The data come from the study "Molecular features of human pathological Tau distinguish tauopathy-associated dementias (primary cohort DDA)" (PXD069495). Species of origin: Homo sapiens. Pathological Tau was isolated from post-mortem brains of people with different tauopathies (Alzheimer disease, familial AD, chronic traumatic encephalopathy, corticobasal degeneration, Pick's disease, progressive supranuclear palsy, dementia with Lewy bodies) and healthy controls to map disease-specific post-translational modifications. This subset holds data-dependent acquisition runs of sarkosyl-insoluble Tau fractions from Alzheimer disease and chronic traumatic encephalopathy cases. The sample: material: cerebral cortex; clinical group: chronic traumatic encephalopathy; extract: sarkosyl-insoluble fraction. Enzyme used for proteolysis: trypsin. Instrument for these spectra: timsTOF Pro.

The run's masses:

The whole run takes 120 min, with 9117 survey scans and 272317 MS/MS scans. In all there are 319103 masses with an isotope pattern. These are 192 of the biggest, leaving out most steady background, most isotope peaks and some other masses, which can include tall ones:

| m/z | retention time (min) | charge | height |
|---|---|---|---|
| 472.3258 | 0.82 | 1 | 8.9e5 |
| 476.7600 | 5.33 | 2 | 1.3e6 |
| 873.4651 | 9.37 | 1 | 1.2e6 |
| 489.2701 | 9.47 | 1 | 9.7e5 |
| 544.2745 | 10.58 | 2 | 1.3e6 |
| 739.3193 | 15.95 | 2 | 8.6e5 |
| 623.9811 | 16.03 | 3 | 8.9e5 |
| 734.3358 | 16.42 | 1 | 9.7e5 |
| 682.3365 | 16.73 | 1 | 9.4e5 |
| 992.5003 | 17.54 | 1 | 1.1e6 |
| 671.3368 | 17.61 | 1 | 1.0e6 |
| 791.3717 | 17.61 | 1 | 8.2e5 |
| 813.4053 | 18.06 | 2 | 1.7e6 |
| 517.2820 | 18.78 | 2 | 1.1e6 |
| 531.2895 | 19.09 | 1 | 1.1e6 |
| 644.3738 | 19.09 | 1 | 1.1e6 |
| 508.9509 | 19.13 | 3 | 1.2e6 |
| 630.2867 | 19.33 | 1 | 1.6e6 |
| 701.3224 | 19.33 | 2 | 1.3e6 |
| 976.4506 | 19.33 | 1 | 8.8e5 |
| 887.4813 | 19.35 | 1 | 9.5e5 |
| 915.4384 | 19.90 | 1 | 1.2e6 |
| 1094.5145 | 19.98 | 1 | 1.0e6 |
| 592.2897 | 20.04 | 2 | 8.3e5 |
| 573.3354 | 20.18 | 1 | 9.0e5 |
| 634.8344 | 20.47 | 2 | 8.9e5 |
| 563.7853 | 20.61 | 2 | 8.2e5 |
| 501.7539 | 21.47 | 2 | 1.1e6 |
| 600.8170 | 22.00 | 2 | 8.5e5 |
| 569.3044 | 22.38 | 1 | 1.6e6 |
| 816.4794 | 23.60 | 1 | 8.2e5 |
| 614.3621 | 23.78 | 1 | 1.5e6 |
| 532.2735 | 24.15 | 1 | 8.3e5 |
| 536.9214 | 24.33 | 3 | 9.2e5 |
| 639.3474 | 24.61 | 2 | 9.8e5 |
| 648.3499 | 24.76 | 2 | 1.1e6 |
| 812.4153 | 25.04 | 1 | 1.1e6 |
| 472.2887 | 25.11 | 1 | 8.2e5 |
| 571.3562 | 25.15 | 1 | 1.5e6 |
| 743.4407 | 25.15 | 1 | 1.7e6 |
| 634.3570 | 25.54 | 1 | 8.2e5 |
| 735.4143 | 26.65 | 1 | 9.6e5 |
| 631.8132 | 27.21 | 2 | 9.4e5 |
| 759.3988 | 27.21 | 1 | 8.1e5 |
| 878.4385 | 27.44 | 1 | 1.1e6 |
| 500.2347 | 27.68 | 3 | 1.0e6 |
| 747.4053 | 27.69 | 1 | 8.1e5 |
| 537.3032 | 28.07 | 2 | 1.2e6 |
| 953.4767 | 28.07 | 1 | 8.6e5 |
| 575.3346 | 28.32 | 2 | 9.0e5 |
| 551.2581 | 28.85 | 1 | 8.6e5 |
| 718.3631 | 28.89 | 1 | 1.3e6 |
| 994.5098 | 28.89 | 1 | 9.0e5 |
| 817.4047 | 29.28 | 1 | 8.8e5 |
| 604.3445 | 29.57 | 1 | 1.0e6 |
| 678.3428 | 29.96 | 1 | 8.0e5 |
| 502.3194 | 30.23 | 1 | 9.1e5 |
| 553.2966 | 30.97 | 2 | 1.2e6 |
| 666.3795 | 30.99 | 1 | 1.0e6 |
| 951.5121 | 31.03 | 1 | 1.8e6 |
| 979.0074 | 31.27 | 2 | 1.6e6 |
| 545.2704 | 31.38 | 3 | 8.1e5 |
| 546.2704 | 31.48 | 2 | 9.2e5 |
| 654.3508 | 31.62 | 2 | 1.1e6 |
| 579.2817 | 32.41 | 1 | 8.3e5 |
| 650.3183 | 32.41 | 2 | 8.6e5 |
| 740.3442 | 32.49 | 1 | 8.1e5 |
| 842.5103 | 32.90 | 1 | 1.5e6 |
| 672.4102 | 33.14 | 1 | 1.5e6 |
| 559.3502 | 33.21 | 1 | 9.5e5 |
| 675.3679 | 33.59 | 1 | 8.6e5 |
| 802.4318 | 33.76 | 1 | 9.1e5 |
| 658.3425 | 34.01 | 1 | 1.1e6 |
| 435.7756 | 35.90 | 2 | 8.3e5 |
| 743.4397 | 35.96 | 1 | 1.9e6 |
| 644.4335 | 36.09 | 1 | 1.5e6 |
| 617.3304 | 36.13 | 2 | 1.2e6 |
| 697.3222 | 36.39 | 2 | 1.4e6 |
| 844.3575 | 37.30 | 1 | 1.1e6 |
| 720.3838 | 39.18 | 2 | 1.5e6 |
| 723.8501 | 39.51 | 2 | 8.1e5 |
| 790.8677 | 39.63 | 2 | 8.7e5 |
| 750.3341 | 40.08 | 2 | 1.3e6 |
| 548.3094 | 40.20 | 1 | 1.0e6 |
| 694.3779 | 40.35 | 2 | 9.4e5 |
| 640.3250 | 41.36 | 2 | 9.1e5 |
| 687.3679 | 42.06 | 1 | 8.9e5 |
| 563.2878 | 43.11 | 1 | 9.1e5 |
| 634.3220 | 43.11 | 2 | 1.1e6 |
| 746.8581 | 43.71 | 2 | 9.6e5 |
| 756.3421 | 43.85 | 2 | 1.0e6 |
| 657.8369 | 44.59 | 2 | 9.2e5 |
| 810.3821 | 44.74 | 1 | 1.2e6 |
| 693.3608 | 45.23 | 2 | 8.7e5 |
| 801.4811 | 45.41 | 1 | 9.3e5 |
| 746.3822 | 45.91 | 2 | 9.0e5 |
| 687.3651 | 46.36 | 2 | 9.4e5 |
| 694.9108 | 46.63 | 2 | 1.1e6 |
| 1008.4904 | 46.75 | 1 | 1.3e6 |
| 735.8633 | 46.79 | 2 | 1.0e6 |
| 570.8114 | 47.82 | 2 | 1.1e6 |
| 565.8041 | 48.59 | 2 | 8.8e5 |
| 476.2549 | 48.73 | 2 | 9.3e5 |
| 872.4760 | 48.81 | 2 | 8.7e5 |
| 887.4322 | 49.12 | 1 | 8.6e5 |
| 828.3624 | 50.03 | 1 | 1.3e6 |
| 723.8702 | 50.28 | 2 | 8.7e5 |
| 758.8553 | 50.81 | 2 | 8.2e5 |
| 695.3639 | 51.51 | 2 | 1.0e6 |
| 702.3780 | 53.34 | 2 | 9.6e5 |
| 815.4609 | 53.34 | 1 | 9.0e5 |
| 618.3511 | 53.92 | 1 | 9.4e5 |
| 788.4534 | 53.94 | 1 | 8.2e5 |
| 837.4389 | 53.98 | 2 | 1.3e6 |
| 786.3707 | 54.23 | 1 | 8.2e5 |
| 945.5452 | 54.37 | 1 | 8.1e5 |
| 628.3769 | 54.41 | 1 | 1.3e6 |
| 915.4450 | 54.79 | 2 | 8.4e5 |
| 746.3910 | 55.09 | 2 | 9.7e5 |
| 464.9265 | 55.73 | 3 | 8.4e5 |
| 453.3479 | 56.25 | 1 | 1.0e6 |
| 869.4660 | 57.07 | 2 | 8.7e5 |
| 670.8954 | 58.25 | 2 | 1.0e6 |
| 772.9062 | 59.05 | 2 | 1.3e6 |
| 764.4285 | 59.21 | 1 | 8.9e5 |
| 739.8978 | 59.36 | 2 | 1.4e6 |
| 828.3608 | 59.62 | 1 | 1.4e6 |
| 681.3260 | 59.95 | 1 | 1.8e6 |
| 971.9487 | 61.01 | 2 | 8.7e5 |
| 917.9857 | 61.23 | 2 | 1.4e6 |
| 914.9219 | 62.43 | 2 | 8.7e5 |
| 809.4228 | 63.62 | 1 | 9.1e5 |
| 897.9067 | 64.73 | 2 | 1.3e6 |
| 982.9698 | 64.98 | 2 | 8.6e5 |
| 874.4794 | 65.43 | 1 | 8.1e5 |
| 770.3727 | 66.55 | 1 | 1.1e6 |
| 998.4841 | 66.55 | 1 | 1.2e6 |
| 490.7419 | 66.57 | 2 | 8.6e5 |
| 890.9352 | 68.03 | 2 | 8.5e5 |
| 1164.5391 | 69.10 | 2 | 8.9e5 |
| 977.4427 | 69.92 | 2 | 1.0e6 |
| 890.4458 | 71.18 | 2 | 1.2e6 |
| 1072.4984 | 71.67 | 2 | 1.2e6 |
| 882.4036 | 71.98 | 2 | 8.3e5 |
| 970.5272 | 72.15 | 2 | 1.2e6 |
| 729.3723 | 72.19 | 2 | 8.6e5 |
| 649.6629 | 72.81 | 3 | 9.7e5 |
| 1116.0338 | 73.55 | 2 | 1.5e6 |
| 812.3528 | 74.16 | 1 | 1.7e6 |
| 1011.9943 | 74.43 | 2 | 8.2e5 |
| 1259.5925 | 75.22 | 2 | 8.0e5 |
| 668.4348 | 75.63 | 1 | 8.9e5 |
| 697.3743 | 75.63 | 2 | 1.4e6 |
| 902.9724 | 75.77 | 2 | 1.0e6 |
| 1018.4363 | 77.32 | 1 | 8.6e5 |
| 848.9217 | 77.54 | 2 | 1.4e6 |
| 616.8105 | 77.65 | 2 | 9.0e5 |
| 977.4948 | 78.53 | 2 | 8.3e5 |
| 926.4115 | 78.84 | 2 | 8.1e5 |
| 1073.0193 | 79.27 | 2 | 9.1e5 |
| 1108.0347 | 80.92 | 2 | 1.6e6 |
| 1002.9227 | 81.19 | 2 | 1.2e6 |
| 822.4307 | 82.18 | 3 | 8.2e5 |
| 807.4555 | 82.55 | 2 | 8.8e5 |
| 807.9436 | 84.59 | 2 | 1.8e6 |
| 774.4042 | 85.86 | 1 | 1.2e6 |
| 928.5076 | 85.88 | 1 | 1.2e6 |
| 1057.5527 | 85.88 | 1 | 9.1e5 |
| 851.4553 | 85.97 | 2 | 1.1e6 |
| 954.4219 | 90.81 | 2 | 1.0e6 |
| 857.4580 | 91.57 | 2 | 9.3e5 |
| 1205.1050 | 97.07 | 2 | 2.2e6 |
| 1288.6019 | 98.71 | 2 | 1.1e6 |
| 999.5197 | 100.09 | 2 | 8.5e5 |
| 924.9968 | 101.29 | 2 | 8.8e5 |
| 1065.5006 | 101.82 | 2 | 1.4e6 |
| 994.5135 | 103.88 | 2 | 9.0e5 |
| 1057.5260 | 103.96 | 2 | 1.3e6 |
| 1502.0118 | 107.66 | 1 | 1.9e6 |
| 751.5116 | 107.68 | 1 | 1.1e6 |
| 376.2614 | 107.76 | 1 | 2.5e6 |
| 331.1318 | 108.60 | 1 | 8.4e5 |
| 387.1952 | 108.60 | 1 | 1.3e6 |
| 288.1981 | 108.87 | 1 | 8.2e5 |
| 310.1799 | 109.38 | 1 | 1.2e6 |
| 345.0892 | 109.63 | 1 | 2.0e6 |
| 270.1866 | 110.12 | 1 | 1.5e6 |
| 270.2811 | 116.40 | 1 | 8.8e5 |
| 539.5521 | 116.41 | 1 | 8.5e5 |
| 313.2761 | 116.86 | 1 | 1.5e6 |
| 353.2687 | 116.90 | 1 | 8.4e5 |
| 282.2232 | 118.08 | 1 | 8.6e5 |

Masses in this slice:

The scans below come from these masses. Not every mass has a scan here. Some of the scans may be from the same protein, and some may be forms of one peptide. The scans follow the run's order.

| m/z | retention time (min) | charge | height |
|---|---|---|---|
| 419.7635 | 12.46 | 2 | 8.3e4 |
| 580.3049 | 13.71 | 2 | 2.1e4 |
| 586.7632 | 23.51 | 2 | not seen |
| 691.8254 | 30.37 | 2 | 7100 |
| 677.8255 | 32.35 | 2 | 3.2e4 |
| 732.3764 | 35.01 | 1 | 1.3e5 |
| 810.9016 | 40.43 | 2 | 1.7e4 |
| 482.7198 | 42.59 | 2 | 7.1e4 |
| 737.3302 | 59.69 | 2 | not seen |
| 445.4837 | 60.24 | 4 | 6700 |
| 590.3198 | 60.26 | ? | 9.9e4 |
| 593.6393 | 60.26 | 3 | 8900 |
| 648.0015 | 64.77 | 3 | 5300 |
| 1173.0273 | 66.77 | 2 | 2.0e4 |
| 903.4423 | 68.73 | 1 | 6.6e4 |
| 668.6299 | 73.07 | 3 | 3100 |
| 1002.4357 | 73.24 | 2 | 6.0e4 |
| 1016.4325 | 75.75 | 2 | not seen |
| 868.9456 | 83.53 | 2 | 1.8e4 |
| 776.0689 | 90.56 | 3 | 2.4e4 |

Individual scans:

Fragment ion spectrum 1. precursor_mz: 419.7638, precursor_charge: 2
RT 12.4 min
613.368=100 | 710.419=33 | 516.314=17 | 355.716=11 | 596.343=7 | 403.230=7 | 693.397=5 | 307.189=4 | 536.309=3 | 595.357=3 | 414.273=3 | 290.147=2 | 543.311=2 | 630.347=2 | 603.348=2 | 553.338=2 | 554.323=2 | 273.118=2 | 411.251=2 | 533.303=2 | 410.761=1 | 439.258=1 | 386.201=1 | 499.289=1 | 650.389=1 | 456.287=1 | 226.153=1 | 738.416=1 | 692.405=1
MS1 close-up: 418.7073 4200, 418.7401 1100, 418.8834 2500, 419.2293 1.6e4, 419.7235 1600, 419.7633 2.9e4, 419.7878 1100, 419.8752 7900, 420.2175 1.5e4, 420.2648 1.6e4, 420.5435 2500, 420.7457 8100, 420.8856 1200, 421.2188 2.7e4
Peak identities: {"290.147": "y2", "403.230": "y3", "516.314": "y4", "613.368": "y5", "307.189": "y5++", "710.419": "y6", "355.716": "y6++", "226.153": "b2", "273.118": "y2-NH3", "386.201": "y3-NH3", "499.289": "y4-NH3", "595.357": "y5-H2O", "596.343": "y5-NH3", "692.405": "y6-H2O", "693.397": "y6-NH3", "410.761": "p-H2O++", "411.251": "p-NH3++", "439.258": "int(PLID)", "536.309": "int(PPLID)"}
Best candidate: KPPLIDR (0.99)
From: Versican core protein (VCAN, P13611) (or a close relative)

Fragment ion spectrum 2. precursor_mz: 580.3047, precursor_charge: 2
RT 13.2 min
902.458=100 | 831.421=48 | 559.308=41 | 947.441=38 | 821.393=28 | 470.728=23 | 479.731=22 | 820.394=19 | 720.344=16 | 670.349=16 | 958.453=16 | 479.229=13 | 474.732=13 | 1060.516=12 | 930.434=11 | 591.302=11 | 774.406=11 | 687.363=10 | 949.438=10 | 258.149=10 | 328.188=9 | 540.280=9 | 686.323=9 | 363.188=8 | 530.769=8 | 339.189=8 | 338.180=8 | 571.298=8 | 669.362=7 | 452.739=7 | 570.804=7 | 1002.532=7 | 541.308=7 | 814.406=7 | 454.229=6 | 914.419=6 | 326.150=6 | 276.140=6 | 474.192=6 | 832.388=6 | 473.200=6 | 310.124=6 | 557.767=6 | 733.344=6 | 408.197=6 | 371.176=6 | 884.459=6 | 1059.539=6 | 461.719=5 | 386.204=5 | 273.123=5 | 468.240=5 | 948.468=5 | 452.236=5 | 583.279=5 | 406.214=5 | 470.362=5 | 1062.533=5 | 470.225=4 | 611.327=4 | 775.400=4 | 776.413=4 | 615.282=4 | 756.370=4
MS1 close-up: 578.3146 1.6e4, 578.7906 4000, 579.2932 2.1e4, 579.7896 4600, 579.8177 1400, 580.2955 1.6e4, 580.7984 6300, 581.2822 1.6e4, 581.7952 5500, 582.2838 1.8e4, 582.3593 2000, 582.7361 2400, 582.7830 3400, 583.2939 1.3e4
Peak identities: {"363.188": "y3", "559.308": "y5", "687.363": "y6", "774.406": "y7", "831.421": "y8", "902.458": "y9", "258.149": "b3", "386.204": "b5", "669.362": "y6-H2O", "583.279": "b7-H2O", "571.298": "p-H2O++"}
Best candidate: TGVAGSQPVSEK (0.99)
From: Vesicle transport protein USE1 (USE1, Q9NZ43)

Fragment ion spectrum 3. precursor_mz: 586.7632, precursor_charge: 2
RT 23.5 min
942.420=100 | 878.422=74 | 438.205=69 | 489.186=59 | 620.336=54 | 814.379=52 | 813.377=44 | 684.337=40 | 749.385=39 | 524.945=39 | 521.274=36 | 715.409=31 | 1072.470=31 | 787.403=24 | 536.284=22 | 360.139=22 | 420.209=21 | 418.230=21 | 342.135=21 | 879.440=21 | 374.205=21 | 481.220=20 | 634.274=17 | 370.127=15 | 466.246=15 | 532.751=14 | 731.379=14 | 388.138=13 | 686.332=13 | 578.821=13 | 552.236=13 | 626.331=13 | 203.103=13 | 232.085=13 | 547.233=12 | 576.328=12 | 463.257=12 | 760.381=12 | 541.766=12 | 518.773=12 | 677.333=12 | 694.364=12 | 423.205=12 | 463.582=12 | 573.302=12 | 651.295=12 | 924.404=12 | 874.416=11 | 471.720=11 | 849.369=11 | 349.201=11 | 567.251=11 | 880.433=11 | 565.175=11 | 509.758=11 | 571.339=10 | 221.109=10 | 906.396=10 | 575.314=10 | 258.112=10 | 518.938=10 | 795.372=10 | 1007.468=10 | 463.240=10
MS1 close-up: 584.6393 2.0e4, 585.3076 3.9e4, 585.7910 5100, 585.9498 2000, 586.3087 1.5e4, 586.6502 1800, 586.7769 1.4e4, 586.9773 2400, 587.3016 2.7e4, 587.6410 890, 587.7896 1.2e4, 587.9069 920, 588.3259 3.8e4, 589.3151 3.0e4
Peak identities: {"438.205": "y4", "684.337": "y6", "813.377": "y7", "942.420": "y8", "471.720": "y8++", "360.139": "b3", "489.186": "b4", "374.205": "y4-CH4SO", "521.274": "y5-CH4SO", "567.251": "y5-H2O", "620.336": "y6-CH4SO", "749.385": "y7-CH4SO", "795.372": "y7-H2O", "878.422": "y8-CH4SO", "924.404": "y8-H2O", "1007.468": "y9-CH4SO", "342.135": "b3-H2O", "203.103": "a2"}
Best candidate: TEEEVFSGM(ox)K (0.90)
From: Versican core protein (VCAN, P13611)

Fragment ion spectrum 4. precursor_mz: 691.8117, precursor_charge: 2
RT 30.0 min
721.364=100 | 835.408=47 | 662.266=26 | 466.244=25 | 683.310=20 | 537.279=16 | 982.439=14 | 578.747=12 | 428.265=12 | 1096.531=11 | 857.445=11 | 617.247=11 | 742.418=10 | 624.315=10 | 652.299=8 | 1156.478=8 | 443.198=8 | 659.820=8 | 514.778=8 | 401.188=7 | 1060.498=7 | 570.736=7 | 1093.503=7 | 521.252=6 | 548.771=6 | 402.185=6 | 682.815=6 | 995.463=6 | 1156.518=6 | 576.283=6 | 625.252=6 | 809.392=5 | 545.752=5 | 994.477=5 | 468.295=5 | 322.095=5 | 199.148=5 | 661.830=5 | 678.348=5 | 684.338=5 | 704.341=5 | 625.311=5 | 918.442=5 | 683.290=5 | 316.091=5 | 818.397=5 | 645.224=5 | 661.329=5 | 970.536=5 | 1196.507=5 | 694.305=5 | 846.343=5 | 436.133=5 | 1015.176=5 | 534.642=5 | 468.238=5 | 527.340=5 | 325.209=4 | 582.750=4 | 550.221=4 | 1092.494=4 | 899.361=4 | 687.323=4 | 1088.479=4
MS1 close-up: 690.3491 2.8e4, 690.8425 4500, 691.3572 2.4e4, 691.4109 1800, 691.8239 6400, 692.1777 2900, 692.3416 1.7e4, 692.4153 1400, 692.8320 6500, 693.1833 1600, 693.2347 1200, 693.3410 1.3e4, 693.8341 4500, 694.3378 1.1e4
Peak identities: {"466.244": "y3", "537.279": "y4", "624.315": "y5", "721.364": "y6", "835.408": "y7", "662.266": "b5", "846.343": "b7", "704.341": "y6-NH3", "682.815": "p-H2O++"}
Best candidate: (fo)-ITC(pam)MNPSAYQR (0.75) / IT(fo)C(pam)MNPSAYQR (0.05) / something else (0.20)
The fragments leave the site open.
From: Versican core protein (VCAN, P13611)

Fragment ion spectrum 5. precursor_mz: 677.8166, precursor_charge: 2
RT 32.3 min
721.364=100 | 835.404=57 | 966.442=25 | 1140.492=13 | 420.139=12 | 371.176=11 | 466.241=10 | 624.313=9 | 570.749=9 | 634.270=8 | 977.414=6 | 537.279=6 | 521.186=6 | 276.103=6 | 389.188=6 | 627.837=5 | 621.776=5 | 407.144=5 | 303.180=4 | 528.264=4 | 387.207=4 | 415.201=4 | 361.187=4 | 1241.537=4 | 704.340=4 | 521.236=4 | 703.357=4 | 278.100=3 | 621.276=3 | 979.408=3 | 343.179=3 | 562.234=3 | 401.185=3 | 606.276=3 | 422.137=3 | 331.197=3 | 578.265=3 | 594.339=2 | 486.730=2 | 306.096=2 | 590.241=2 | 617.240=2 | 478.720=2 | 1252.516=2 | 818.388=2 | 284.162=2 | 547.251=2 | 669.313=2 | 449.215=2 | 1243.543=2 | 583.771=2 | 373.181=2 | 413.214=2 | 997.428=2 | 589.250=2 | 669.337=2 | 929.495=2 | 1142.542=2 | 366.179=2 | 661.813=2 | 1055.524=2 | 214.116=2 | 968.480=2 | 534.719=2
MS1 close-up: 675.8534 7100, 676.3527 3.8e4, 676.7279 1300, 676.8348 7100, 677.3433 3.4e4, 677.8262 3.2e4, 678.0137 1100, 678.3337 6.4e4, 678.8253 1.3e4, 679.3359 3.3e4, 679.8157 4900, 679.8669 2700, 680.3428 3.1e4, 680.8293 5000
Peak identities: {"303.180": "y2", "466.241": "y3", "537.279": "y4", "624.313": "y5", "721.364": "y6", "361.187": "y6++", "835.404": "y7", "966.442": "y8", "1140.492": "y9", "570.749": "y9++", "1241.537": "y10", "621.276": "y10++", "389.188": "b3", "634.270": "b5", "449.215": "y3-NH3", "703.357": "y6-H2O", "704.340": "y6-NH3", "818.388": "y7-NH3", "562.234": "y9-NH3++", "371.176": "b3-H2O", "617.240": "b5-NH3", "606.276": "a5", "669.313": "p-NH3++", "276.103": "int(TC(pam))", "278.100": "int(C(pam)M-CO)", "306.096": "int(C(pam)M)", "407.144": "int(TC(pam)M)", "420.139": "int(C(pam)MN)", "521.186": "int(TC(pam)MN)", "547.251": "int(PSAYQ)", "621.776": "y10++ 13C"}
Best candidate: ITC(pam)MNPSAYQR (0.99)
From: Versican core protein (VCAN, P13611)

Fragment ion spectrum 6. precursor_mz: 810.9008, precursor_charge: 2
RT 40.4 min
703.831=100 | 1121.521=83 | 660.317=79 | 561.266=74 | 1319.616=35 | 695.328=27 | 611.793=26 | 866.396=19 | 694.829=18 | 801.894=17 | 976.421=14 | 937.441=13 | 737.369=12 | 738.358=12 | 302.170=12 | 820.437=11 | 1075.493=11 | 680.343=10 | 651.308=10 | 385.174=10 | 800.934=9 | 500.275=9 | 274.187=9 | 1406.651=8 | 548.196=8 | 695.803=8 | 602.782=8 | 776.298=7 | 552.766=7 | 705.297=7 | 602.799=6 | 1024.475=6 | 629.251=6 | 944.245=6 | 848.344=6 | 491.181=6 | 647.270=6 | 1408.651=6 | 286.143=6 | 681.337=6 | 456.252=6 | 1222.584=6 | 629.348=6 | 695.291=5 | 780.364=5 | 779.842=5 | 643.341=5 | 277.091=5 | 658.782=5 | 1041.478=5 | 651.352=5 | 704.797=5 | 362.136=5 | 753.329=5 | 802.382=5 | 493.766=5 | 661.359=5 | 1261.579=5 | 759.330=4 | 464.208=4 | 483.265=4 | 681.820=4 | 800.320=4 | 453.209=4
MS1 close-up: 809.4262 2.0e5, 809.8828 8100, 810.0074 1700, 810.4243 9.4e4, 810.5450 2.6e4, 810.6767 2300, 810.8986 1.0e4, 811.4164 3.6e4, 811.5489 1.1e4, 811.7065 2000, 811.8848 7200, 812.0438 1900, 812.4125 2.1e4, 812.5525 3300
Peak identities: {"274.187": "y2", "680.343": "y5", "737.369": "y6", "866.396": "y7", "937.441": "y8", "1024.475": "y9", "1121.521": "y10", "561.266": "y10++", "1222.584": "y11", "611.793": "y11++", "1319.616": "y12", "660.317": "y12++", "1406.651": "y13", "703.831": "y13++", "302.170": "b3", "500.275": "b5", "602.782": "y11-H2O++", "651.308": "y12-H2O++", "694.829": "y13-H2O++", "695.328": "y13-NH3++", "801.894": "p-H2O++", "802.382": "p-NH3++", "286.143": "int(SPT)", "385.174": "int(PSAE)"}
Best candidate: TLSPTPSAEGYQDVR (0.99)
From: Actin-binding LIM protein 1 (ABLIM1, O14639)

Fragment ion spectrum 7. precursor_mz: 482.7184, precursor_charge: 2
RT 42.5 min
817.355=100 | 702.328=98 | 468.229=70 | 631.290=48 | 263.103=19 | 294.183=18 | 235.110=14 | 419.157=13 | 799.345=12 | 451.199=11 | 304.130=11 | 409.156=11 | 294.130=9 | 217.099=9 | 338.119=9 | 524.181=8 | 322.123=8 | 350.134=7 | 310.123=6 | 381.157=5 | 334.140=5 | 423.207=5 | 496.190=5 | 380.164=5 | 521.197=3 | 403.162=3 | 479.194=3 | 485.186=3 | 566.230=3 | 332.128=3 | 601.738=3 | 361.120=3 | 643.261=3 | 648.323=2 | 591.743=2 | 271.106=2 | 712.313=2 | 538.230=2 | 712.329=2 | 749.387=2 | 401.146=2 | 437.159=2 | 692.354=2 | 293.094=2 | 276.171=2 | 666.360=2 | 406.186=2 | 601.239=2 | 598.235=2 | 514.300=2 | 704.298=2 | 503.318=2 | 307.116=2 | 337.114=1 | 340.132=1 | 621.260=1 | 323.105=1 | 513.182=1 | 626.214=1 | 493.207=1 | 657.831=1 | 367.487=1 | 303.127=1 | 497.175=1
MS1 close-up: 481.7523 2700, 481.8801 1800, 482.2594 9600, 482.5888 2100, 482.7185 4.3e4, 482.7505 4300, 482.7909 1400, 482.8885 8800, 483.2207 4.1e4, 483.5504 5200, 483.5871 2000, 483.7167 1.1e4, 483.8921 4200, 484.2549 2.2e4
Peak identities: {"294.183": "y2", "468.229": "y3", "631.290": "y4", "702.328": "y5", "817.355": "y6", "263.103": "b2", "334.140": "b3", "276.171": "y2-H2O", "451.199": "y3-NH3", "799.345": "y6-H2O", "479.194": "b4-H2O", "235.110": "a2", "310.123": "int(YC(pam)-CO)", "322.123": "int(C(pam)F)", "338.119": "int(YC(pam))", "350.134": "int(DAY)", "409.156": "int(AYC(pam))", "485.186": "int(YC(pam)F)", "524.181": "int(DAYC(pam))"}
Best candidate: FDAYC(pam)FK (0.99)
From: Versican core protein (VCAN, P13611)

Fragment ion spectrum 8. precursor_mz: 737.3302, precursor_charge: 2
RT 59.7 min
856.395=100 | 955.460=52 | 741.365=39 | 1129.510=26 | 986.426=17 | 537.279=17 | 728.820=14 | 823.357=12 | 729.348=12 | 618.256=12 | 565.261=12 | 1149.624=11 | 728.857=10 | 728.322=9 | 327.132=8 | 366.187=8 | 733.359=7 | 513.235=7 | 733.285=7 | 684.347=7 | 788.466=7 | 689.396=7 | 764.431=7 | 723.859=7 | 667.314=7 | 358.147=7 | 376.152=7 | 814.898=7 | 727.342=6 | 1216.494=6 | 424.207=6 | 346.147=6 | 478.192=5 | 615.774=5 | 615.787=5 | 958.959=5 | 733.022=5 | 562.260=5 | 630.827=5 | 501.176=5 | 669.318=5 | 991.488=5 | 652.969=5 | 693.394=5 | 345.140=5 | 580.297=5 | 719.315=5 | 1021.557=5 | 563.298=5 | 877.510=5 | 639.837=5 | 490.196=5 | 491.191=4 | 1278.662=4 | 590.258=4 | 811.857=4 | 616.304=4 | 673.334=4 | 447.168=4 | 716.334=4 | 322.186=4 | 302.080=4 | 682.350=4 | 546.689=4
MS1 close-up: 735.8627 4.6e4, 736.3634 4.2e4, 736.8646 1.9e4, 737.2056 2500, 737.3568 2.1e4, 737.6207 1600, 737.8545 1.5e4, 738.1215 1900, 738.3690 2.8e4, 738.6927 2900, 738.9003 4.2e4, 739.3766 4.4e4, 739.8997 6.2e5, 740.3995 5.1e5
Peak identities: {"322.186": "y2", "537.279": "y4", "684.347": "y5", "741.365": "y6", "856.395": "y7", "955.460": "y8", "1129.510": "y9", "565.261": "y9++", "615.787": "y10++", "345.140": "b4", "618.256": "b6", "733.285": "b7", "667.314": "y5-NH3", "327.132": "b4-H2O", "501.176": "b5-H2O", "590.258": "a6", "728.322": "p-H2O++", "728.820": "p-NH3++", "490.196": "int(TC(pam)VD)"}
Best candidate: N(deam)GATC(pam)VDGFNTFR (0.98)
From: Versican core protein (VCAN, P13611)

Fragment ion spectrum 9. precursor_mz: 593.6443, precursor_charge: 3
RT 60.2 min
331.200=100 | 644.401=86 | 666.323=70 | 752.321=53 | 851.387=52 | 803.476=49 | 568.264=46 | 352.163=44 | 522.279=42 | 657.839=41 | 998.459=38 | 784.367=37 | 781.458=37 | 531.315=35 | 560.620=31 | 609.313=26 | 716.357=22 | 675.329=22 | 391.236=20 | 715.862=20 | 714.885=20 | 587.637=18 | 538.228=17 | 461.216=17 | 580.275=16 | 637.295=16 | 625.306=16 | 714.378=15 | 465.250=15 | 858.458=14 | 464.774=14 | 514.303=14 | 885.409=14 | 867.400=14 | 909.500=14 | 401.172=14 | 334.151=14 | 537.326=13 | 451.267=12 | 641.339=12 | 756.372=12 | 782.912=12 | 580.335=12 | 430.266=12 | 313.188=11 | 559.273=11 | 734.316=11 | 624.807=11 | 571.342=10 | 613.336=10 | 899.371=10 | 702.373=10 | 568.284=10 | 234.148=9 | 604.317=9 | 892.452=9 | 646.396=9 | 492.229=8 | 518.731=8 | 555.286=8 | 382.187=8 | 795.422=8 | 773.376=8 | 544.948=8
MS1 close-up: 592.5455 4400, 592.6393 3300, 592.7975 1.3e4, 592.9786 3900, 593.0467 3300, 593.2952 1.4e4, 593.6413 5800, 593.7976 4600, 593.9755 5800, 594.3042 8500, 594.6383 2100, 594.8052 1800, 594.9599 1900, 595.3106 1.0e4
Peak identities: {"234.148": "y2", "331.200": "y3", "430.266": "y4", "531.315": "y5", "644.401": "y6", "781.458": "y7", "391.236": "y7++", "464.774": "y8++", "514.303": "y9++", "657.839": "y12++", "714.378": "y13++", "782.912": "y14++", "522.279": "y14+++", "560.620": "y15+++", "352.163": "b3", "465.250": "b4", "580.275": "b5", "637.295": "b6", "752.321": "b7", "851.387": "b8", "998.459": "b9", "568.264": "b10++", "624.807": "b11++", "675.329": "b12++", "313.188": "y3-H2O", "334.151": "b3-H2O", "734.316": "b7-H2O", "666.323": "b12-H2O++", "715.862": "b13-H2O++", "587.637": "p-H2O+++", "451.267": "int(HLTV)", "625.306": "b11++ 13C", "714.885": "y13++ 13C", "716.357": "b13-H2O++ 13C"}
Best candidate: VDHLDGDVFHLTVPSK (0.99)
From: Versican core protein (VCAN, P13611)

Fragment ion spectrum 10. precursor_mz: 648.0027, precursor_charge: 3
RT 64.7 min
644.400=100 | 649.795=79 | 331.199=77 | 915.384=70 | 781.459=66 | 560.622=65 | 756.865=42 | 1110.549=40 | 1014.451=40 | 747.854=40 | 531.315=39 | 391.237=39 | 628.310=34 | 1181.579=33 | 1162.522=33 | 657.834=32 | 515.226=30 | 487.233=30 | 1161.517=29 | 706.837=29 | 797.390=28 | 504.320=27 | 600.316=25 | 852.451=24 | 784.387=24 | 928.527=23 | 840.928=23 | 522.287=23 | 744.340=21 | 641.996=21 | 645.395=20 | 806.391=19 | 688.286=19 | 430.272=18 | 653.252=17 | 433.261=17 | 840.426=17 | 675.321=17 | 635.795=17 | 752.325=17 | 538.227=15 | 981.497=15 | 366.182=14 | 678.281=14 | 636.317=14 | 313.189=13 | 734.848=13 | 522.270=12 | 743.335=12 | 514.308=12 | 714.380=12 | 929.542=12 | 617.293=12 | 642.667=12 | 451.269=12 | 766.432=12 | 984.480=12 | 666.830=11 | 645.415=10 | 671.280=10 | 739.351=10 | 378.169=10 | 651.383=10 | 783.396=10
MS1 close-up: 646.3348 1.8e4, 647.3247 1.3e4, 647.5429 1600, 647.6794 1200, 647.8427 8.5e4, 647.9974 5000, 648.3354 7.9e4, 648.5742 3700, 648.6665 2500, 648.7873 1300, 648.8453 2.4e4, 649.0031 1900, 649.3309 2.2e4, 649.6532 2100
Against scan 9, this peptide measures about 163.08 Da heavier. Recurring here: scan 9's y5, y6, y7, y7++, y9++, y12++, y13++ and y15+++. Shifted by that mass: scan 9's b3 to 515.226 (b4 here), b4 to 628.310 (b5 here), b5 to 743.335 (b6 here), b7 to 915.384 (b8 here), b8 to 1014.451 (b9 here).
Peak identities: {"331.199": "y3", "430.272": "y4", "531.315": "y5", "644.400": "y6", "781.459": "y7", "391.237": "y7++", "928.527": "y8", "514.308": "y9++", "600.316": "y11++", "657.834": "y12++", "714.380": "y13++", "840.426": "y15++", "560.622": "y15+++", "378.169": "b3", "515.226": "b4", "628.310": "b5", "743.335": "b6", "915.384": "b8", "1014.451": "b9", "1161.517": "b10", "649.795": "b11++", "756.865": "b13++", "806.391": "b14++", "313.189": "y3-H2O", "747.854": "b13-H2O++", "797.390": "b14-H2O++", "487.233": "a4", "641.996": "p-H2O+++", "451.269": "int(HLTV)", "840.928": "y15++ 13C", "1162.522": "b10 13C"}
Best candidate: YVDHLDGDVFHLTVPSK (0.99)
From: Versican core protein (VCAN, P13611)

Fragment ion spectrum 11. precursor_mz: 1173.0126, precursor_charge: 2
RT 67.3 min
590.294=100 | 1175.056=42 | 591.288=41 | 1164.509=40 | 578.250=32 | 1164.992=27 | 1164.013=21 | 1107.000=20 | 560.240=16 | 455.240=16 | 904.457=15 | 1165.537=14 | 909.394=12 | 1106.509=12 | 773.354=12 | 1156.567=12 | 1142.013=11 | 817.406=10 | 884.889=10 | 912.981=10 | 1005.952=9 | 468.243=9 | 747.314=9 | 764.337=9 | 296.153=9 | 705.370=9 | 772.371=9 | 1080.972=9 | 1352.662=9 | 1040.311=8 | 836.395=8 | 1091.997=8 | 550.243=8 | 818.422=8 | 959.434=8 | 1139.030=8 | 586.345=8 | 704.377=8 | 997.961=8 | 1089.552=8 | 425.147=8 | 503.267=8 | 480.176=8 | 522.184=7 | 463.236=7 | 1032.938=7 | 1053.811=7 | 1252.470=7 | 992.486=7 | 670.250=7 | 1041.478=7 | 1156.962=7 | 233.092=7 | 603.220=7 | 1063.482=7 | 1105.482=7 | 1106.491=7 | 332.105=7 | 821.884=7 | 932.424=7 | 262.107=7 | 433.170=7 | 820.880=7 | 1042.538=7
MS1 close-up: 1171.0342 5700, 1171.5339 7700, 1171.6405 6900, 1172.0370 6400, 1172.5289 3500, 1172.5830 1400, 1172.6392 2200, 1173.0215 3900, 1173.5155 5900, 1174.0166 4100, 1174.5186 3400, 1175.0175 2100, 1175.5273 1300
Peak identities: {"590.294": "y6", "817.406": "y8", "1042.538": "y10", "1156.567": "y11", "332.105": "b3", "578.250": "b5", "764.337": "b6", "560.240": "b5-H2O", "909.394": "b7-H2O", "1164.013": "p-H2O++", "1164.509": "p-NH3++"}
Best candidate: EDSFVWYM(ox)DNPQNLPSGSSR (0.90)
From: Pleckstrin homology domain-containing family A member 1 (PLEKHA1, Q9HB21)

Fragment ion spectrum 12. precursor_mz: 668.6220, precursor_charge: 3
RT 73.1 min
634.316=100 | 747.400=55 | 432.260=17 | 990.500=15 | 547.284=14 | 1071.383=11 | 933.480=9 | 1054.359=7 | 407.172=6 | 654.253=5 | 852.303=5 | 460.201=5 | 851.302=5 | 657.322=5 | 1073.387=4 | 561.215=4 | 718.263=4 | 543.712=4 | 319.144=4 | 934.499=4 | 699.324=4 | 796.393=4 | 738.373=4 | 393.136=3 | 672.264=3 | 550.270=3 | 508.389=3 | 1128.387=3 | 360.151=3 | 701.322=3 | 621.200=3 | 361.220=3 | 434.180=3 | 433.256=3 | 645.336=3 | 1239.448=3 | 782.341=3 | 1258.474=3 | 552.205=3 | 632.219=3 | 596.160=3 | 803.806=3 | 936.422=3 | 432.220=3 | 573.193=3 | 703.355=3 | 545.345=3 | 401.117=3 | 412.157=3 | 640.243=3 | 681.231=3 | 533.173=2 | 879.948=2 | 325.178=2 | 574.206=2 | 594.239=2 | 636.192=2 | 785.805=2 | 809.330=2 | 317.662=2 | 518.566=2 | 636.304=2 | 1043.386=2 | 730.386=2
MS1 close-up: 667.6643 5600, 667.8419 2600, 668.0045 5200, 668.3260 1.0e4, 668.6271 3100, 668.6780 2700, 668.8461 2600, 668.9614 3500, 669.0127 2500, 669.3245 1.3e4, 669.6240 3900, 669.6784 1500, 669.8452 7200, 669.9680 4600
Peak identities: {"361.220": "y3", "432.260": "y4", "547.284": "y5", "634.316": "y6", "317.662": "y6++", "747.400": "y7", "933.480": "y8", "990.500": "y9", "319.144": "b3", "851.302": "b7", "1071.383": "b9", "718.263": "b6-H2O", "1054.359": "b9-NH3", "1239.448": "b10-H2O", "1043.386": "a9", "407.172": "int(YGW)", "852.303": "b7 13C"}
Best candidate: NGFDQC(pam)DYGWLSDASVR (0.99)
From: Versican core protein (VCAN, P13611)

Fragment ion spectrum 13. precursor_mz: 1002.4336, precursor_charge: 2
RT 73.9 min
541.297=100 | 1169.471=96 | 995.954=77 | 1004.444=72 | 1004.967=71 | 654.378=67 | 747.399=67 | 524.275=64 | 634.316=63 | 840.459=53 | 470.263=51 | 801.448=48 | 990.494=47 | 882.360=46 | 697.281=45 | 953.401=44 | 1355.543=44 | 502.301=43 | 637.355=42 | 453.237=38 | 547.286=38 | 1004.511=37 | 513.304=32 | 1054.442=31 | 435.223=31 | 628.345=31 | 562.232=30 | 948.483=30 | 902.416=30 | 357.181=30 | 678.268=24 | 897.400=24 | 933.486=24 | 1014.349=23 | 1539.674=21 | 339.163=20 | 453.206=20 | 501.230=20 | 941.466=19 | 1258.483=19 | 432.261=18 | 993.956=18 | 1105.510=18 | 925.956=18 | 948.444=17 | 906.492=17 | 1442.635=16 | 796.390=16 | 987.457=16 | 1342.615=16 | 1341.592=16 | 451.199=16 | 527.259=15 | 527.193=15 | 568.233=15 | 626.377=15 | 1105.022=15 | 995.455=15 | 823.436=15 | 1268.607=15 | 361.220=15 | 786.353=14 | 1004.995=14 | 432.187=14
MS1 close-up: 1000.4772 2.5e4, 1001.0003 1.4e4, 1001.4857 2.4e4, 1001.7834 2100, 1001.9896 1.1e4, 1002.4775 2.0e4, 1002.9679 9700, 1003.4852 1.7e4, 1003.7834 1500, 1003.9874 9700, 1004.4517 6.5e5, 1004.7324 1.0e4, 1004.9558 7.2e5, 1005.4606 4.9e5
Same neutral mass as scan 12, at another charge. Recurring here: scan 12's y3, y4, y5, y6, y7, y8 and y9.
Peak identities: {"361.220": "y3", "432.261": "y4", "547.286": "y5", "634.316": "y6", "747.399": "y7", "933.486": "y8", "990.494": "y9", "1268.607": "y11", "1442.635": "y12", "562.232": "b5", "1014.349": "b8"}
Best candidate: NGFDQC(pam)DYGWLSDASVR (0.99)
From: Versican core protein (VCAN, P13611)

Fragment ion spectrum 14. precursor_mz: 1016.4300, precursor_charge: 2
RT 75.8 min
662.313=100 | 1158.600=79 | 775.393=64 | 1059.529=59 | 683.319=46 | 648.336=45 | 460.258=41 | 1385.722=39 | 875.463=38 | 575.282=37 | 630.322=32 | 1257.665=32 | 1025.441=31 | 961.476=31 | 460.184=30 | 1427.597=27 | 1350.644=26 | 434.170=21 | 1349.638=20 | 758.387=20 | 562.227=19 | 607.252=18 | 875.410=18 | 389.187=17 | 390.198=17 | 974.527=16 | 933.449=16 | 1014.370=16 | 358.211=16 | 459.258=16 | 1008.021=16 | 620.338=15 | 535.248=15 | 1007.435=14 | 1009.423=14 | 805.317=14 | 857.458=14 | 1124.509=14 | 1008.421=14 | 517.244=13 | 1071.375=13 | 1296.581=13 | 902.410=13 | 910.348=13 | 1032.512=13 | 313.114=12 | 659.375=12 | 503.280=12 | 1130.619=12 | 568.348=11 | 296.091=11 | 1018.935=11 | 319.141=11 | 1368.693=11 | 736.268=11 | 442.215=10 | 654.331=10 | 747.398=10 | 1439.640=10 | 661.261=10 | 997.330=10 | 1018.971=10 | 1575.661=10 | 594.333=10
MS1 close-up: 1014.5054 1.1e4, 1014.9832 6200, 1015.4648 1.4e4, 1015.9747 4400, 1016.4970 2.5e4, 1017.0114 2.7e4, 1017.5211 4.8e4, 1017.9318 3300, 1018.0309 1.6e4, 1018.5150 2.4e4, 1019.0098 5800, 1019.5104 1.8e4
Compared with scan 13, this peptide measures about 27.99 Da heavier. Recurring here: scan 13's b5 and b8. Shifted by that mass: scan 13's y4 to 460.258, y5 to 575.282, y6 to 662.313, y7 to 775.393, y8 to 961.476.
Peak identities: {"460.258": "y4", "575.282": "y5", "662.313": "y6", "775.393": "y7", "961.476": "y8", "1296.581": "y11", "319.141": "b3", "434.170": "b4", "562.227": "b5", "736.268": "b6", "1014.370": "b8", "1071.375": "b9", "997.330": "b8-NH3", "1007.435": "p-H2O++"}
Best candidate: NGFDQC(pam)DYGWLSDAS(fo)VR (0.85) / something else (0.15)
From: Versican core protein (VCAN, P13611)

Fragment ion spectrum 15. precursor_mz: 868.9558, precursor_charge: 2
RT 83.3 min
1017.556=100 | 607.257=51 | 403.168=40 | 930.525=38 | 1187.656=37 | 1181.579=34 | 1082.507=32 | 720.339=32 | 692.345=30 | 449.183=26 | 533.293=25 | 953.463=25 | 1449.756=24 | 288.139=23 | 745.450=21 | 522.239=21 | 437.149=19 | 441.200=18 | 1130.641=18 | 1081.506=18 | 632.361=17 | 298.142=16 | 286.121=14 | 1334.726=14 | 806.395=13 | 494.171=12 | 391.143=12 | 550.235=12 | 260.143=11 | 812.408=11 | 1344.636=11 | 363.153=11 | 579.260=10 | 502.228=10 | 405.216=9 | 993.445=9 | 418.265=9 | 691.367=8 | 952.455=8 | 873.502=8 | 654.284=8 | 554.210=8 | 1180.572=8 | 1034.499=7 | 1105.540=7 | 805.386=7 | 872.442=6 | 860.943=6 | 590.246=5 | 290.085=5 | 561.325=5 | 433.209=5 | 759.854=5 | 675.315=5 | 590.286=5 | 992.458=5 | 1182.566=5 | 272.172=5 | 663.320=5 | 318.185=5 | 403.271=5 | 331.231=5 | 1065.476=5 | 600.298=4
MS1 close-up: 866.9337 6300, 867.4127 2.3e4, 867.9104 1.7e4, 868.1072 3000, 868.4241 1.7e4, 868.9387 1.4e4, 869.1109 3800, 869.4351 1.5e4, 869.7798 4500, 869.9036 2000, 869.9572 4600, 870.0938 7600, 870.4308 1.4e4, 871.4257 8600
Peak identities: {"331.231": "y3", "418.265": "y4", "533.293": "y5", "632.361": "y6", "745.450": "y7", "873.502": "y8", "930.525": "y9", "1017.556": "y10", "1130.641": "y11", "1187.656": "y12", "1334.726": "y13", "1449.756": "y14", "812.408": "y15++", "288.139": "b2", "403.168": "b3", "550.235": "b4", "607.257": "b5", "720.339": "b6", "992.458": "b9", "1105.540": "b10", "260.143": "a2", "522.239": "a4", "579.260": "a5", "692.345": "a6", "405.216": "int(FGIS)", "433.209": "int(DFGI)", "437.149": "int(C(pam)DF)", "494.171": "int(C(pam)DFG)"}
Best candidate: LC(pam)DFGISGQLVDSIAK (0.99)
From: Dual specificity mitogen-activated protein kinase kinase 4 (MAP2K4, P45985)

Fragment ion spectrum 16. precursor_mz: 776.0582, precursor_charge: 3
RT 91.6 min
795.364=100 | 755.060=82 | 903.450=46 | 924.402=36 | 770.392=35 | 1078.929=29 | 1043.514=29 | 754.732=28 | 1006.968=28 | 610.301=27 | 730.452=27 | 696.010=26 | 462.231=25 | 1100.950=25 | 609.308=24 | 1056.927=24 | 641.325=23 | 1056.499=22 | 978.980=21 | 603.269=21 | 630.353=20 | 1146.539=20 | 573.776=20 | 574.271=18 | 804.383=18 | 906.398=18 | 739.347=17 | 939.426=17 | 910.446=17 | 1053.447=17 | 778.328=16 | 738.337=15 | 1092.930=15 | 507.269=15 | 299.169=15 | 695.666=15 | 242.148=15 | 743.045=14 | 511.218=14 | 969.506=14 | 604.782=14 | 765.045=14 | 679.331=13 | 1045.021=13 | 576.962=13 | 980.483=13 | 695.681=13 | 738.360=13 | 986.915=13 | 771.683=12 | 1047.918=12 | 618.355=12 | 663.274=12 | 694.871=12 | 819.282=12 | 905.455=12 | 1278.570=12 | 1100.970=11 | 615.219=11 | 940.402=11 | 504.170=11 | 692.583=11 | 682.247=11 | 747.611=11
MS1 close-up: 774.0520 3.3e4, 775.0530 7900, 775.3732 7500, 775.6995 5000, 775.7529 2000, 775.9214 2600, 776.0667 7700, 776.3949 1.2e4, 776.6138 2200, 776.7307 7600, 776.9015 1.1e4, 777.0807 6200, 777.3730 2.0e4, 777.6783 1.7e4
Peak identities: {"939.426": "y7", "603.269": "y9++", "910.446": "y15++", "978.980": "y16++", "738.360": "y19+++", "242.148": "b2", "299.169": "b3", "507.269": "b5"}
Best candidate: LQGAHLTSILSHEEQM(ox)FVNR (0.90)
From: Versican core protein (VCAN, P13611)

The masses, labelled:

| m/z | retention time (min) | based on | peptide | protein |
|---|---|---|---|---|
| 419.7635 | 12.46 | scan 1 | KPPLIDR | VCAN (or a close relative) |
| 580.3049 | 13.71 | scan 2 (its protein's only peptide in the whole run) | TGVAGSQPVSEK | USE1 (rests on one peptide) |
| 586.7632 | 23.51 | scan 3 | TEEEVFSGM(ox)K | VCAN |
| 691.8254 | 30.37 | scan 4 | (fo)-ITC(pam)MNPSAYQR (site uncertain) | VCAN |
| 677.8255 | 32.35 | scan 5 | ITC(pam)MNPSAYQR | VCAN |
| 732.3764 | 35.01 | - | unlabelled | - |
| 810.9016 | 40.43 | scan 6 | TLSPTPSAEGYQDVR | ABLIM1 |
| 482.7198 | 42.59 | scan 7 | FDAYC(pam)FK | VCAN |
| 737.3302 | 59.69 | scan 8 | N(deam)GATC(pam)VDGFNTFR | VCAN |
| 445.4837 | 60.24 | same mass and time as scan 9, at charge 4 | VDHLDGDVFHLTVPSK | VCAN |
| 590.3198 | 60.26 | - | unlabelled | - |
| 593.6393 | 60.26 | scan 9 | VDHLDGDVFHLTVPSK | VCAN |
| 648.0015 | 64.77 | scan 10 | YVDHLDGDVFHLTVPSK | VCAN |
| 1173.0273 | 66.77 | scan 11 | EDSFVWYM(ox)DNPQNLPSGSSR | PLEKHA1 |
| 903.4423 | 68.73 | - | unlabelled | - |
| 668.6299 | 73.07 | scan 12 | NGFDQC(pam)DYGWLSDASVR | VCAN |
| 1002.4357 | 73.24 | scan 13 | NGFDQC(pam)DYGWLSDASVR | VCAN |
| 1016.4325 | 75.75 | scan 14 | NGFDQC(pam)DYGWLSDAS(fo)VR | VCAN |
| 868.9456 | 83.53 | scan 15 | LC(pam)DFGISGQLVDSIAK | MAP2K4 |
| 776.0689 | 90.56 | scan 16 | LQGAHLTSILSHEEQM(ox)FVNR | VCAN |

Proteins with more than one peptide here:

- Scans 1, 3, 4, 5, 7, 8, 9, 10, 12, 13, 14 and 16: 9 peptides of Versican core protein (VCAN, P13611). These scans cover residues 244-260, 289-305, 341-347, 716-725, 1232-1238, 3138-3150, 3199-3218 and 3350-3360 of its 3396 residues. 1 of the peptides could also come from a close relative.